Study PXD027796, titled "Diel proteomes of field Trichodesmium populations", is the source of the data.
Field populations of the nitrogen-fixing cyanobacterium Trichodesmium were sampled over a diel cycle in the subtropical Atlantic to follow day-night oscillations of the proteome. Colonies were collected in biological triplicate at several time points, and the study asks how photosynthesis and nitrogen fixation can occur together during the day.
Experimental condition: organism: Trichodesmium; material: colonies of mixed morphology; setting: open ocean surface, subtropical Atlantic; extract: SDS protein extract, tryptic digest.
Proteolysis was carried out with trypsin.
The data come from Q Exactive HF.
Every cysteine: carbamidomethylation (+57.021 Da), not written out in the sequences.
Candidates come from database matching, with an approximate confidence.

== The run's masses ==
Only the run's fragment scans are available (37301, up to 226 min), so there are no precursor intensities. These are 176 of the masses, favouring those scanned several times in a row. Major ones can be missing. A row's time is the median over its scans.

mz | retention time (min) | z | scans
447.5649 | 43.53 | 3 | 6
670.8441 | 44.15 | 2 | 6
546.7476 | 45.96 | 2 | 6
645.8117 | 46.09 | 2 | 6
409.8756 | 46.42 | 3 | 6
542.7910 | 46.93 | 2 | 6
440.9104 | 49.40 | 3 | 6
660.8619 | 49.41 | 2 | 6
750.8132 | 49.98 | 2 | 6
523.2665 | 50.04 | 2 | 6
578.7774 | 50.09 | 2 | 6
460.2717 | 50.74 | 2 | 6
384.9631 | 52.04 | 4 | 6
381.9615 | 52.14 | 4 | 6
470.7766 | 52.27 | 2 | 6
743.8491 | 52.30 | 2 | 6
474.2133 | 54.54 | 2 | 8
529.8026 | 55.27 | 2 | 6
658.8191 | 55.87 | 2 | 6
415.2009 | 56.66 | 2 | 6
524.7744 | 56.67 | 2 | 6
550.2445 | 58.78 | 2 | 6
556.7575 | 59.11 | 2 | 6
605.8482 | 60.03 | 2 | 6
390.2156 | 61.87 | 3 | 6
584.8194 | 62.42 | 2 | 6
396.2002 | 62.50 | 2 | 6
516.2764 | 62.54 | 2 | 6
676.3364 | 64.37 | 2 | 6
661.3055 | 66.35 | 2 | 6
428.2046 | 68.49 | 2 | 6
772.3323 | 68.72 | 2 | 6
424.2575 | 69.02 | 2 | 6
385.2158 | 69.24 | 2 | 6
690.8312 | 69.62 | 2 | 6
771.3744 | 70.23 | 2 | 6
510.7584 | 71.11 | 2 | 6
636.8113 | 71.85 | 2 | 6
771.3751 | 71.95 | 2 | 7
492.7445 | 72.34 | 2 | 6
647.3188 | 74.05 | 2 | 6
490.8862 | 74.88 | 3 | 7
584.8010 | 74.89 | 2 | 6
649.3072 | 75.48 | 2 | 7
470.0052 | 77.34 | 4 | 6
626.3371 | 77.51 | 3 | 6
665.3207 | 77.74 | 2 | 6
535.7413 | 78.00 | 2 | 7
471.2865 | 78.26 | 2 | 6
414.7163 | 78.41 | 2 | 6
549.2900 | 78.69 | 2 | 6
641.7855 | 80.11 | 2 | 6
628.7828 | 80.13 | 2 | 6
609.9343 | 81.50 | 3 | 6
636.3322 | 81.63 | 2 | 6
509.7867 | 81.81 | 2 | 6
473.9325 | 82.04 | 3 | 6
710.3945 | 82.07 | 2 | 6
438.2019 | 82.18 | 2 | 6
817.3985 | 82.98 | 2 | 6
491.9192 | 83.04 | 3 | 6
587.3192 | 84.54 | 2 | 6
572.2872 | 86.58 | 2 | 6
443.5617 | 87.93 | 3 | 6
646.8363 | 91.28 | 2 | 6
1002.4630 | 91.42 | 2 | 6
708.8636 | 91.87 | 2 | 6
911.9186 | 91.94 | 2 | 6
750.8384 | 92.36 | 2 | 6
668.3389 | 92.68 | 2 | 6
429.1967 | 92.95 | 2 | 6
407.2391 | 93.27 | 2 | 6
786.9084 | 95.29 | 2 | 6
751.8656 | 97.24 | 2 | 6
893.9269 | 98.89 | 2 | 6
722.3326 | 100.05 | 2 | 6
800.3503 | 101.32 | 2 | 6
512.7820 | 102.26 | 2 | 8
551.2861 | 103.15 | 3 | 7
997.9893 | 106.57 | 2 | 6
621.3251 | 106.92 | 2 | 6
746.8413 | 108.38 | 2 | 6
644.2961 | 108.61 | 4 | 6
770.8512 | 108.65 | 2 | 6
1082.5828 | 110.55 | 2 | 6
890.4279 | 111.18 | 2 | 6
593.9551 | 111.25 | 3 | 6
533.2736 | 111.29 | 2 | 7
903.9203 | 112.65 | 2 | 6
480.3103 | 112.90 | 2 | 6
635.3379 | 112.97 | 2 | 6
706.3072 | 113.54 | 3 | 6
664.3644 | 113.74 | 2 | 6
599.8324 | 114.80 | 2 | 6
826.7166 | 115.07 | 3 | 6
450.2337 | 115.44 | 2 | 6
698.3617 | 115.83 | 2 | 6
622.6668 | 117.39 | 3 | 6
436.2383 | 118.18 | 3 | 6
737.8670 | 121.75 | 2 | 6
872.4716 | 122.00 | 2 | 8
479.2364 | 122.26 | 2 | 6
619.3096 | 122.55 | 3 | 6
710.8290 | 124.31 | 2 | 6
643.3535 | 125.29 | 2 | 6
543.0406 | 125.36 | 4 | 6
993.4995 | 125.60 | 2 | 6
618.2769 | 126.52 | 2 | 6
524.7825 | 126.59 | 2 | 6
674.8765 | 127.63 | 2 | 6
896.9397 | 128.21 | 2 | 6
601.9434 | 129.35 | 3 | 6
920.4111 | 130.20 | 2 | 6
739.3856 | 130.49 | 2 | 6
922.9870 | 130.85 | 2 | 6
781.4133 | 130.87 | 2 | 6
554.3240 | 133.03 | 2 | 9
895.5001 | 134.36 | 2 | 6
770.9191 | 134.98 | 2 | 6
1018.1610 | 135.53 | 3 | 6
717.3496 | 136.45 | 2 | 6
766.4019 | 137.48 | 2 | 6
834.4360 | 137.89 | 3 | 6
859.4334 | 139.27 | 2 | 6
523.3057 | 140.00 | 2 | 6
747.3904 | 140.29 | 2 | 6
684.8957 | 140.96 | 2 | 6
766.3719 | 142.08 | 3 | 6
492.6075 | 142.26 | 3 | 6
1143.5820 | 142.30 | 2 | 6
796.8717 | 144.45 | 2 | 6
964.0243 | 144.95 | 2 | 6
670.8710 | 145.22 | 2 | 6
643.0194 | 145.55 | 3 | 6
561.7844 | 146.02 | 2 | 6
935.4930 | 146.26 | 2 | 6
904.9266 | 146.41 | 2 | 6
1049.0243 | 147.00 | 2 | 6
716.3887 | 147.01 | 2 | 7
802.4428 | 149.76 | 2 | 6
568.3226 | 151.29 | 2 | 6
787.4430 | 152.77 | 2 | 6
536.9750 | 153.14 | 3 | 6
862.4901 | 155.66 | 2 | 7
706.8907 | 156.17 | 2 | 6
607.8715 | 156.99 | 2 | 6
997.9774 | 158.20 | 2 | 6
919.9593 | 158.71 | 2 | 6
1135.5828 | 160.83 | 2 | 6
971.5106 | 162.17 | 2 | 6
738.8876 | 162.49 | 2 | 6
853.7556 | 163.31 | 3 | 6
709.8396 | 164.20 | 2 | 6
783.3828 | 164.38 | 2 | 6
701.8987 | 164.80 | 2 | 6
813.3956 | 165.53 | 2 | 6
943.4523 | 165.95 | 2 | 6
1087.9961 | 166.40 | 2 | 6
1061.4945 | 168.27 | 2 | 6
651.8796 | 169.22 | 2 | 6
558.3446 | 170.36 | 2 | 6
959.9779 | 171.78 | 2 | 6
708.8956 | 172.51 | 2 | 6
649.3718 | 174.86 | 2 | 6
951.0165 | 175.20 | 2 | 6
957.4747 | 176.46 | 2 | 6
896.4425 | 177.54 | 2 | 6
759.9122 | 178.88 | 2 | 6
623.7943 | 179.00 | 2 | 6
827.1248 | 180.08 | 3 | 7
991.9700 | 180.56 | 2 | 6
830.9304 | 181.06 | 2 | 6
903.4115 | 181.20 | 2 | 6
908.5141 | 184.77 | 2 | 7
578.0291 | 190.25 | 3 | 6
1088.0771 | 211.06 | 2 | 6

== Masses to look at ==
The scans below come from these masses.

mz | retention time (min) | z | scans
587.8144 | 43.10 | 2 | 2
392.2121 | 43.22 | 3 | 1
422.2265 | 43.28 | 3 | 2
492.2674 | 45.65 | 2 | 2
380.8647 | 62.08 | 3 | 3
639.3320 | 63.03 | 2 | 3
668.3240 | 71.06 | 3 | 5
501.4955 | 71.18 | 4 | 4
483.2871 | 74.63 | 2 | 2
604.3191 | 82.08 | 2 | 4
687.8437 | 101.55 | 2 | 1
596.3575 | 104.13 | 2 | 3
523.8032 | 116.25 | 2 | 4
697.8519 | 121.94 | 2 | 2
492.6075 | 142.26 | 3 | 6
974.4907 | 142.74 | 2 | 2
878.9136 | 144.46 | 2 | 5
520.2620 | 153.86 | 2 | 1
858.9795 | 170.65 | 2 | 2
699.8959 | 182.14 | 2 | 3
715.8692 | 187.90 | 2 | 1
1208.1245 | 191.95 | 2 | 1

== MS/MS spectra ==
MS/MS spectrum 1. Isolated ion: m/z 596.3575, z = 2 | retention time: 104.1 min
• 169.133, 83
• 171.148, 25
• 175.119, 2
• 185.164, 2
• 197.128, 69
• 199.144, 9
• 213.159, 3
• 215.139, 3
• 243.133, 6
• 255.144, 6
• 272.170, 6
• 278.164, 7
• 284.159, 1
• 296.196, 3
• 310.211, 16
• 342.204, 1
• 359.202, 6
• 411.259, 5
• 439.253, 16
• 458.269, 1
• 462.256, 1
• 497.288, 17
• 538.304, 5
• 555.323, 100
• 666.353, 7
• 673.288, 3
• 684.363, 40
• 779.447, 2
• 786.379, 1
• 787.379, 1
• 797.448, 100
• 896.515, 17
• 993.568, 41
Plausible peptides:
1. VVPVIEPVSPR [0.99]
Fragment assignments: internal VP-CO (169.133), a2+ (171.148), y1+ (175.119), internal VI-CO (185.164), internal VP (197.128), b2+ (199.144), internal VI (213.159), internal IE-CO (215.139), internal IE (243.133), y2-NH3+ (255.144), y2+ (272.170), y5++ (278.164), internal PVS (284.159), b3+ (296.196), internal PVI (310.211), y3+ (359.202), internal PVIE (439.253), y4+ (458.269), y9++ (497.288), y5+ (555.323), y6-H2O+ (666.353), y6+ (684.363), y7+ (797.448), y8+ (896.515), y9+ (993.568)

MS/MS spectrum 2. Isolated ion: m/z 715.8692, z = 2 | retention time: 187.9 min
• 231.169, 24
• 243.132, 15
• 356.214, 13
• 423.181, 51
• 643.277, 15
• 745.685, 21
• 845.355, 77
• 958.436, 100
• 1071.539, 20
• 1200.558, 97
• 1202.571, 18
Plausible peptides:
1. RGDNAEMAIIELV [0.90]
Fragment assignments: y2+ (231.169), internal IE (243.132), internal IIE (356.214), b8++ (423.181), b6+ (643.277), b8+ (845.355), b9+ (958.436), b11+ (1200.558)

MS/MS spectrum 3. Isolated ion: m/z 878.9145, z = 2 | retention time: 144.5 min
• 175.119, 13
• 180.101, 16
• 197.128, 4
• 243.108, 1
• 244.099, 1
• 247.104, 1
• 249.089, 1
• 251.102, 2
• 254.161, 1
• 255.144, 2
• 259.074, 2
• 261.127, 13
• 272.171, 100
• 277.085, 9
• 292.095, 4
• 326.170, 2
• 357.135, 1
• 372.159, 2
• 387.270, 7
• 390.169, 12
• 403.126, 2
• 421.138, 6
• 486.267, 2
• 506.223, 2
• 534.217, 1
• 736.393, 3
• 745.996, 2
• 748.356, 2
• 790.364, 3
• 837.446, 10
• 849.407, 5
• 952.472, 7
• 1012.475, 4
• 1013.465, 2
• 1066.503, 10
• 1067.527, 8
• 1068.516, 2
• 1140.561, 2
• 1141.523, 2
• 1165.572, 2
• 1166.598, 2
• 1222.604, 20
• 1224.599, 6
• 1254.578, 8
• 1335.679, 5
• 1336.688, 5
Plausible peptides:
1. LM(ox)ELNQYTFDVDPR [0.99]
Fragment assignments: y1+ (175.119), b2-CH4SO+ (197.128), internal NQ (243.108), internal M(ox)E-CO (249.089), y2-H2O+ (254.161), y2-NH3+ (255.144), internal M(ox)E-H2O (259.074), b2+ (261.127), y2+ (272.171), internal M(ox)E (277.085), b3-CH4SO+ (326.170), b3-H2O+ (372.159), b3+ (390.169), y4+ (486.267), y6+ (748.356), y7+ (849.407), y8+ (1012.475), y10+ (1254.578)

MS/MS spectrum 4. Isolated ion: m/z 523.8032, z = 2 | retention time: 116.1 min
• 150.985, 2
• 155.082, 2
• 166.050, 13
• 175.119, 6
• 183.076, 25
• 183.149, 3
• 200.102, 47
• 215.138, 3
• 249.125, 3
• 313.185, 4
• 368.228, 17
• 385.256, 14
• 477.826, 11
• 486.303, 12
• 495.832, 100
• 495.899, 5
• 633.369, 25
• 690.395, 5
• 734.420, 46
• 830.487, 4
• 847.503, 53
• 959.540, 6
Plausible peptides:
1. AQLTFTPIR [0.99]
Fragment assignments: y1+ (175.119), b2-NH3+ (183.076), b2+ (200.102), internal LT (215.138), internal TF (249.125), b3+ (313.185), y3-NH3+ (368.228), y3+ (385.256), y4+ (486.303), y5+ (633.369), y6+ (734.420), y7+ (847.503)

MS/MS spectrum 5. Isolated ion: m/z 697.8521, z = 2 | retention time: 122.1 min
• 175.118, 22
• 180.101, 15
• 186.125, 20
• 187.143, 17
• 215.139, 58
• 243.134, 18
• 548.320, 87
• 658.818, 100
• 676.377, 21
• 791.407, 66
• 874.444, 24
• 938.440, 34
Plausible peptides:
1. ELTLM(ox)DQPYIR [0.99]
Fragment assignments: y1+ (175.118), a2+ (215.139), b2+ (243.134), y4+ (548.320), y5+ (676.377), y6+ (791.407), y7-CH4SO+ (874.444), y7+ (938.440)

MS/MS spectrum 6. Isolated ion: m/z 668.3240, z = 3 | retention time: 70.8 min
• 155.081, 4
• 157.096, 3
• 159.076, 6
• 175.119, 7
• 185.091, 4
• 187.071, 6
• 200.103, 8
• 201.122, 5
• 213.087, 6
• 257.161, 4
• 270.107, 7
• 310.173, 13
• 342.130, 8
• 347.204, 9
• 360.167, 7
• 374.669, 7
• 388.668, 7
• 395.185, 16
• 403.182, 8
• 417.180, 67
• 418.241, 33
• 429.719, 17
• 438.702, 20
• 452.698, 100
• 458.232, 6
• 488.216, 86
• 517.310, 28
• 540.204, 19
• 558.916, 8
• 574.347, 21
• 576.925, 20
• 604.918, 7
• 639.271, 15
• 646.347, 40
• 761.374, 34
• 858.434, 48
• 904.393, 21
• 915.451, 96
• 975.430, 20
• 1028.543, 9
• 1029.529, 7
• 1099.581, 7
Plausible peptides:
1. ADTHDVHGAALGPDEVAATR [0.99]
Fragment assignments: internal GP (155.081), a2+ (159.076), y1+ (175.119), internal PD-CO (185.091), b2+ (187.071), internal GAA (200.103), internal PD (213.087), b3-H2O+ (270.107), internal PDE (342.130), y3+ (347.204), b7++ (388.668), b8++ (417.180), y4+ (418.241), y8++ (429.719), b9++ (452.698), y9++ (458.232), b10++ (488.216), y5+ (517.310), b5+ (540.204), b6+ (639.271), y6+ (646.347), y7+ (761.374), y8+ (858.434), b9+ (904.393), y9+ (915.451), b10+ (975.430), y10+ (1028.543), y11+ (1099.581)

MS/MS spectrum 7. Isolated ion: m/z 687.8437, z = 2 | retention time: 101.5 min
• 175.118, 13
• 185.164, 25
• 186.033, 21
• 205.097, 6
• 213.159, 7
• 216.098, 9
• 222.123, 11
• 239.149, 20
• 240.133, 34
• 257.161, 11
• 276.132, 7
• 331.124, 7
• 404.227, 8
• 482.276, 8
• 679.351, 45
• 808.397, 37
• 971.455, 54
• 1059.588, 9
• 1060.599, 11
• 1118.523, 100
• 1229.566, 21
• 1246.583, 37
Plausible peptides:
1. KQFYEGFVNSR [0.99]
Fragment assignments: y1+ (175.118), internal GF (205.097), b2-H2O+ (239.149), b2-NH3+ (240.133), b2+ (257.161), internal QF (276.132), b3+ (404.227), y6+ (679.351), y7+ (808.397), y8+ (971.455), y9+ (1118.523), y10-NH3+ (1229.566), y10+ (1246.583)

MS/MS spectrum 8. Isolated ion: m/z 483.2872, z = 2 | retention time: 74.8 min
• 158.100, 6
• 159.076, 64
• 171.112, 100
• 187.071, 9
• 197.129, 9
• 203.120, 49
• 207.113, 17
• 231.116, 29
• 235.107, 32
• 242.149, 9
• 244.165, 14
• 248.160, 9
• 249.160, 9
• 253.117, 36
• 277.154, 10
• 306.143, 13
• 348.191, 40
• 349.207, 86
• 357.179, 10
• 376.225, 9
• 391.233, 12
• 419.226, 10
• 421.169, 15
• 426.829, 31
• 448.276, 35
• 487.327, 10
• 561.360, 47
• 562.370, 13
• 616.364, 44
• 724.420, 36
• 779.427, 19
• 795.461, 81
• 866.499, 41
Plausible peptides:
1. VAAYLVTTK [0.99]
Fragment assignments: b2+ (171.112), internal AY-CO (207.113), internal AY (235.107), b3+ (242.149), y2+ (248.160), internal YL-CO (249.160), internal YL (277.154), internal AAY (306.143), internal AYL (348.191), y3+ (349.207), internal YLV (376.225), internal AAYL (419.226), y4+ (448.276), y5+ (561.360), y6+ (724.420), y7+ (795.461), y8+ (866.499)

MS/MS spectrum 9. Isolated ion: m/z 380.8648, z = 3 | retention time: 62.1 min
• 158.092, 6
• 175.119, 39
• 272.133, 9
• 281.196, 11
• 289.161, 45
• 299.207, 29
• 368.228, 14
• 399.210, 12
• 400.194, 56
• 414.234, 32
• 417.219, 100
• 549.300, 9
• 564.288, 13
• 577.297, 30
Plausible peptides:
1. KAVDYFQNR [0.99]
Fragment assignments: y1-NH3+ (158.092), y1+ (175.119), y2-NH3+ (272.133), b3-H2O+ (281.196), y2+ (289.161), b3+ (299.207), y3-H2O+ (399.210), y3-NH3+ (400.194), b4+ (414.234), y3+ (417.219), a5+ (549.300), y4+ (564.288), b5+ (577.297)

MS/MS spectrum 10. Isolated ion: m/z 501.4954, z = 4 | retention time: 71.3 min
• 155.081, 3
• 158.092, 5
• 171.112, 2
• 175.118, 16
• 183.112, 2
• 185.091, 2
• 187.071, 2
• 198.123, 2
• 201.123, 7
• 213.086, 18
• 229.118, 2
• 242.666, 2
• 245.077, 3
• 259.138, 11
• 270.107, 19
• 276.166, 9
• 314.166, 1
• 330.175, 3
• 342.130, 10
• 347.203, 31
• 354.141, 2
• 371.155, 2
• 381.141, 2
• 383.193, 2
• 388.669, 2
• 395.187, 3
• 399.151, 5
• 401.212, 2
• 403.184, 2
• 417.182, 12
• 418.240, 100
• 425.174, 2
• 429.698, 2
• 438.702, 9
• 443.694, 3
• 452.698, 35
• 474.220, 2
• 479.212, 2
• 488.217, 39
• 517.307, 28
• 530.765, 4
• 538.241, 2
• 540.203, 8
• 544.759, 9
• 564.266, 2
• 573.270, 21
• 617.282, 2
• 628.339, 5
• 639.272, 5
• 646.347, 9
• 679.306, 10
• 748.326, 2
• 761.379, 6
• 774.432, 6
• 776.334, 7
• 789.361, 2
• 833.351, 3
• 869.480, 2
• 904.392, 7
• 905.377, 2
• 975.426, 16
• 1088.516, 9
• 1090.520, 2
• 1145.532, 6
Same neutral mass as scan 6, in a different charge state. Recurring here: scan 6's b10+, b10++, y1+, y3+, y4+, y5+, y6+ and y7+.
Plausible peptides:
1. ADTHDVHGAALGPDEVAATR [0.99]
Fragment assignments: internal GP (155.081), y1-NH3+ (158.092), internal LG (171.112), y1+ (175.118), internal PD-CO (185.091), b2+ (187.071), internal EV-CO (201.123), internal PD (213.086), internal EV (229.118), internal DE (245.077), y2-NH3+ (259.138), b3-H2O+ (270.107), y2+ (276.166), y3-NH3+ (330.175), internal PDE (342.130), y3+ (347.203), internal DTH (354.141), internal LGPD (383.193), b7++ (388.669), internal GPDE (399.151), y4-NH3+ (401.212), b8++ (417.182), y4+ (418.240), b4+ (425.174), b9-H2O++ (443.694), b9++ (452.698), b10-H2O++ (479.212), b10++ (488.217), y5+ (517.307), b5+ (540.203), b11++ (544.759), b12-H2O++ (564.266), b12++ (573.270), y6-H2O+ (628.339), b6+ (639.272), y6+ (646.347), b14++ (679.306), y7+ (761.379), b7+ (776.334), b8+ (833.351), b9+ (904.392), b10+ (975.426), b11+ (1088.516), b12+ (1145.532)

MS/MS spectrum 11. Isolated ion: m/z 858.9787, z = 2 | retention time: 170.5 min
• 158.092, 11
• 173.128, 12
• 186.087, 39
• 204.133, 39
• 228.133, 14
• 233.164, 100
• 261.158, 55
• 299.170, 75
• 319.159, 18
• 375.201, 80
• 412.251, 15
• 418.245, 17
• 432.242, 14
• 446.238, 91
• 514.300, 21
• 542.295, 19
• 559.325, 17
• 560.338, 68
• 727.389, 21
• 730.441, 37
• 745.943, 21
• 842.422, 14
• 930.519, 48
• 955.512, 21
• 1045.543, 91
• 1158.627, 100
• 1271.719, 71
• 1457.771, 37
Plausible peptides:
1. FLNALIDAEGIKLDGK [0.99]
Fragment assignments: internal NA-CO (158.092), internal NA (186.087), y2+ (204.133), internal LN (228.133), a2+ (233.164), b2+ (261.158), internal LNA (299.170), y3+ (319.159), b3+ (375.201), internal LNAL (412.251), a4+ (418.245), y4+ (432.242), b4+ (446.238), b5-NH3+ (542.295), b5+ (559.325), y5+ (560.338), y7+ (730.441), y9+ (930.519), y10+ (1045.543), y11+ (1158.627), y12+ (1271.719)

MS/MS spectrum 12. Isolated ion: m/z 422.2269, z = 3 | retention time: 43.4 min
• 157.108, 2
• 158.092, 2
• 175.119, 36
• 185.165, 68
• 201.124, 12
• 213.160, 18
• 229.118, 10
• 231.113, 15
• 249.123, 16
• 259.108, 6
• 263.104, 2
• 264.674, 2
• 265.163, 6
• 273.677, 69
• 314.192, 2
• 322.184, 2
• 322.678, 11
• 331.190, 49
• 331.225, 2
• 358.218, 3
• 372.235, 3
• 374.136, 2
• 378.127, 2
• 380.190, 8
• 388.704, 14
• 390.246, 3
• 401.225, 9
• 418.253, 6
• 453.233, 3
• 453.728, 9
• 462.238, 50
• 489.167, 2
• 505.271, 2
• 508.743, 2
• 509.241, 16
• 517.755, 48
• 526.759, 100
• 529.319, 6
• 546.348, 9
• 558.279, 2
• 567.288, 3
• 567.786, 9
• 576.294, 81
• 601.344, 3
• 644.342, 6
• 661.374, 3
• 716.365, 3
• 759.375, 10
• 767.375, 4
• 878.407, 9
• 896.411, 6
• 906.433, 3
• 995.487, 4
Plausible peptides:
1. IVEFDDKSRR [0.99]
Fragment assignments: y1-H2O+ (157.108), y1-NH3+ (158.092), y1+ (175.119), a2+ (185.165), internal VE-CO (201.124), b2+ (213.160), internal VE (229.118), internal FD (263.104), y4-H2O++ (264.674), y4-NH3++ (265.163), y4++ (273.677), y2-NH3+ (314.192), y5-H2O++ (322.184), y5-NH3++ (322.678), y5++ (331.190), internal KSR (372.235), internal FDD (378.127), y6-NH3++ (380.190), y6++ (388.704), y3-NH3+ (401.225), y3+ (418.253), y7-H2O++ (453.233), y7-NH3++ (453.728), y7++ (462.238), y8-H2O++ (517.755), y8++ (526.759), y4-NH3+ (529.319), y4+ (546.348), y9-H2O++ (567.288), y9-NH3++ (567.786), y9++ (576.294), y5-NH3+ (644.342), y5+ (661.374), y6-NH3+ (759.375)

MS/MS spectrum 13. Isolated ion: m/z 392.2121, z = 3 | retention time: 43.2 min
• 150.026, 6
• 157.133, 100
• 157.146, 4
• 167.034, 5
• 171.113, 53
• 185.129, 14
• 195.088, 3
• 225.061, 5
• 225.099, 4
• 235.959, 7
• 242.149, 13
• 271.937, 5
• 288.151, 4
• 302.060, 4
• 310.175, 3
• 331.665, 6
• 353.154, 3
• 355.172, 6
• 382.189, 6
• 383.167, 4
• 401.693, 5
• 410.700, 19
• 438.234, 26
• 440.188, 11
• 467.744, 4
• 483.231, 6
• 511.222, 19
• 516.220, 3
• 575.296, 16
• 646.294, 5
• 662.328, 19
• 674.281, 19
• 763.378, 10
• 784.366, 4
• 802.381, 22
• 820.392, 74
Plausible peptides:
1. AVAIGTSHGAYK [0.99]
Fragment assignments: internal AI-CO (157.133), b2+ (171.113), internal AI (185.129), internal HG (195.088), internal SH (225.099), b3+ (242.149), y5++ (288.151), y2+ (310.175), y6++ (331.665), internal SHGA (353.154), y7++ (382.189), internal GTSH (383.167), y8-H2O++ (401.693), y8++ (410.700), y4+ (438.234), y5+ (575.296), y6+ (662.328), y7+ (763.378), y8-H2O+ (802.381), y8+ (820.392)

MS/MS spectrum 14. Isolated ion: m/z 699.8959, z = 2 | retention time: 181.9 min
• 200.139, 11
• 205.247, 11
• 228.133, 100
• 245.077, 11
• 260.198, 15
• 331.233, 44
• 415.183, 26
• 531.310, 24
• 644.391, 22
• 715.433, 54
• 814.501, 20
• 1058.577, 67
Plausible peptides:
1. GGIIDEVALAEALK [0.99]
Fragment assignments: a3+ (200.139), b3+ (228.133), internal DE (245.077), y2+ (260.198), y3+ (331.233), internal DEVA (415.183), y5+ (531.310), y6+ (644.391), y7+ (715.433), y8+ (814.501), y10+ (1058.577)

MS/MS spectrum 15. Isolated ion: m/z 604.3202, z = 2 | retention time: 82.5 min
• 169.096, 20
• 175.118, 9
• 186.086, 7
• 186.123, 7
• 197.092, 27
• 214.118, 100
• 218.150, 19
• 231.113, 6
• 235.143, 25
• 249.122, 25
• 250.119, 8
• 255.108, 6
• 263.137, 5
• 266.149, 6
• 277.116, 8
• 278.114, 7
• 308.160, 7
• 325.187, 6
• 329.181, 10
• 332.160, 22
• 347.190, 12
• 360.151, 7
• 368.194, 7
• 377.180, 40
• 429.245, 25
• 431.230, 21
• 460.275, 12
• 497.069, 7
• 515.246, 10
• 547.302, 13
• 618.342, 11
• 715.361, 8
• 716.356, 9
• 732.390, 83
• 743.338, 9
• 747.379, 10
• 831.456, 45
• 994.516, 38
Plausible peptides:
1. VNYVNASIEAK [0.99]
Fragment assignments: internal NA (186.086), a2+ (186.123), b2-NH3+ (197.092), b2+ (214.118), y2+ (218.150), internal YV-CO (235.143), internal NY-CO (250.119), internal YV (263.137), internal NY (278.114), y3-H2O+ (329.181), y3+ (347.190), b3-NH3+ (360.151), b3+ (377.180), y4+ (460.275), y5+ (547.302), y6+ (618.342), y7-NH3+ (715.361), y7+ (732.390), y8+ (831.456), y9+ (994.516)

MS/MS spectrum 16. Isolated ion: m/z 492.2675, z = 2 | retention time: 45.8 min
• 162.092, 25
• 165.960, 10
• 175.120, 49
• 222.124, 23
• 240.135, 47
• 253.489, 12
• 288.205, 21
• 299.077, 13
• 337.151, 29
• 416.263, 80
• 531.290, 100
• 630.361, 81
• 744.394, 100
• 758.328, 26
Plausible peptides:
1. (pyro)-QKNVDQLR [0.99]
Fragment assignments: y1+ (175.120), b2-H2O+ (222.124), b2+ (240.135), y2+ (288.205), b3-NH3+ (337.151), y3+ (416.263), y4+ (531.290), y5+ (630.361)

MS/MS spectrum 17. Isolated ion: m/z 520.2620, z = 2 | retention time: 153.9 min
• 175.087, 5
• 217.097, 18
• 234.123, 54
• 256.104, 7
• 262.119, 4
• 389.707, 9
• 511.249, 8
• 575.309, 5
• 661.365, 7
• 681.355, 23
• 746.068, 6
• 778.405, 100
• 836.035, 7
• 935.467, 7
Plausible peptides:
1. NFKKMEDK [0.35]
Fragment assignments: a2+ (234.123), b2+ (262.119), b6++ (389.707), b6+ (778.405)

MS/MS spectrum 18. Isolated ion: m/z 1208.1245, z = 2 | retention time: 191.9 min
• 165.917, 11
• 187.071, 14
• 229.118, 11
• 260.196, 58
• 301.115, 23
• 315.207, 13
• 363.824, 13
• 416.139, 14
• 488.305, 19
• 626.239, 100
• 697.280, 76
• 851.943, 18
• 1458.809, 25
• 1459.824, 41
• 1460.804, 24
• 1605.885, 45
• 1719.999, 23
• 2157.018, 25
Plausible peptides:
1. (pyro)-QVGENDAIFGTVTDRELVEVIK [0.90]
Fragment assignments: internal GE (187.071), internal VE (229.118), y2+ (260.196), internal GEN (301.115), internal GEND (416.139), y4+ (488.305), b6+ (626.239), b7+ (697.280), y13+ (1458.809), y13+ 13C (1459.824), y14+ (1605.885)

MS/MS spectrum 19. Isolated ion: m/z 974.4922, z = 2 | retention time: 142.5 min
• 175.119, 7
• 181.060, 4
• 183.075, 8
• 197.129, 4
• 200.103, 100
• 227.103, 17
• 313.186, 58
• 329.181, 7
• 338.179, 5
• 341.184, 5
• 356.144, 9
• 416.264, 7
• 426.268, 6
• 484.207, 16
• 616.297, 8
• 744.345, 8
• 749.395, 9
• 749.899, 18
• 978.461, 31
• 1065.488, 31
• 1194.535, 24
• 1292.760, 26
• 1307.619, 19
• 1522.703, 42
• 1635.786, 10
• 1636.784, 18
Plausible peptides:
1. AQIISQLESPHQMFYR [0.99]
Fragment assignments: y1+ (175.119), b2-NH3+ (183.075), b2+ (200.103), b3+ (313.186), internal ISQ (329.181), y2+ (338.179), b4+ (426.268), y4+ (616.297), y5+ (744.345), y7+ (978.461), y8+ (1065.488), y9+ (1194.535), y10+ (1307.619), y12+ (1522.703), y13+ (1635.786), y13+ 13C (1636.784)

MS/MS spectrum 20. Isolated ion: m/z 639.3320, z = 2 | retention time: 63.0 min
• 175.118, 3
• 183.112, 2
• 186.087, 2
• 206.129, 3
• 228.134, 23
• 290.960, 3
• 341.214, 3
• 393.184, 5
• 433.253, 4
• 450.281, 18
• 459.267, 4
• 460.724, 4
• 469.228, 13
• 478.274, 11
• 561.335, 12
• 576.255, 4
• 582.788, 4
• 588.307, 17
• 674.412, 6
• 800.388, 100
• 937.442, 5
Plausible peptides:
1. LNIHPDEAAAAR [0.99]
Fragment assignments: y1+ (175.118), b2+ (228.134), b3+ (341.214), a4+ (450.281), y5+ (459.267), y9++ (469.228), b4+ (478.274), y11++ (582.788), y6+ (588.307), y8+ (800.388), y9+ (937.442)

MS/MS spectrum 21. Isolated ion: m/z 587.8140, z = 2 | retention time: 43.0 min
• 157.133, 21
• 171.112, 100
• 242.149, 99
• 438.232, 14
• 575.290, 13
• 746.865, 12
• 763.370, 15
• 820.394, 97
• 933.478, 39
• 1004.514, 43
Same neutral mass as scan 13, at another charge and at about the same time. Recurring here: scan 13's b2+, b3+, y4+, y5+, y7+ and y8+.
Plausible peptides:
1. AVAIGTSHGAYK [0.99]
Fragment assignments: b2+ (171.112), b3+ (242.149), y4+ (438.232), y5+ (575.290), y7+ (763.370), y8+ (820.394), y9+ (933.478), y10+ (1004.514)

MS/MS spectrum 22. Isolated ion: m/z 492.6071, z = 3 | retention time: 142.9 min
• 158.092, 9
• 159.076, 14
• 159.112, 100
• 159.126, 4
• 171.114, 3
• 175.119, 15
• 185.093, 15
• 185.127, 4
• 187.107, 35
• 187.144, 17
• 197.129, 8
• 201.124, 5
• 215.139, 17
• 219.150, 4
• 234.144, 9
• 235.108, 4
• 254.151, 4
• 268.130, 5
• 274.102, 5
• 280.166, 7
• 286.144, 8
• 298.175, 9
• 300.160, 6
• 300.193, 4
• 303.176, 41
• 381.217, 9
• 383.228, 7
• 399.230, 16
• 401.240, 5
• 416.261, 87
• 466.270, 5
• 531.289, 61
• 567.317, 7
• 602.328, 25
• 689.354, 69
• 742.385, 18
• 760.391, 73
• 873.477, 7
Plausible peptides:
1. SVLTTTIASADLGGR(me) [0.75]
Fragment assignments: internal AS (159.076), a2+ (159.112), internal LG (171.114), internal IA (185.127), b2+ (187.107), internal LT-CO (187.144), internal LT-H2O (197.129), internal LT (215.139), internal SAD (274.102), b3+ (300.193), y3+ (303.176), b4-H2O+ (383.228), y4-NH3+ (399.230), b4+ (401.240), y4+ (416.261), y5+ (531.289), y6+ (602.328), y7+ (689.354), y8-H2O+ (742.385), y8+ (760.391), y9+ (873.477)

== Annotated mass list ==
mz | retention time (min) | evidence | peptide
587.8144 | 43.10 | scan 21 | AVAIGTSHGAYK
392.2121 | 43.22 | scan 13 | AVAIGTSHGAYK
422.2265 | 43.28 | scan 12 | IVEFDDKSRR
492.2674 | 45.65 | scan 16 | (pyro)-QKNVDQLR
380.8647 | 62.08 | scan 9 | KAVDYFQNR
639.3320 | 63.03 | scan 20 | LNIHPDEAAAAR
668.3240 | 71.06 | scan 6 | ADTHDVHGAALGPDEVAATR
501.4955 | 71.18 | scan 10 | ADTHDVHGAALGPDEVAATR
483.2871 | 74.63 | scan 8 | VAAYLVTTK
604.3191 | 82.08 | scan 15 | VNYVNASIEAK
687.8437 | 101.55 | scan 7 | KQFYEGFVNSR
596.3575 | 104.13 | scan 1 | VVPVIEPVSPR
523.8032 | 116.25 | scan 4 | AQLTFTPIR
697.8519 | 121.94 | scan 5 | ELTLM(ox)DQPYIR
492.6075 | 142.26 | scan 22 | SVLTTTIASADLGGR(me) (uncertain)
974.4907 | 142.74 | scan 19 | AQIISQLESPHQMFYR
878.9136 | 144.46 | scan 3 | LM(ox)ELNQYTFDVDPR
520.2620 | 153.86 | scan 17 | NFKKMEDK (only a guess)
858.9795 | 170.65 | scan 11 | FLNALIDAEGIKLDGK
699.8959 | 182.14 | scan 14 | GGIIDEVALAEALK
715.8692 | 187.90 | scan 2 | RGDNAEMAIIELV
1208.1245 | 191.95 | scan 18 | (pyro)-QVGENDAIFGTVTDRELVEVIK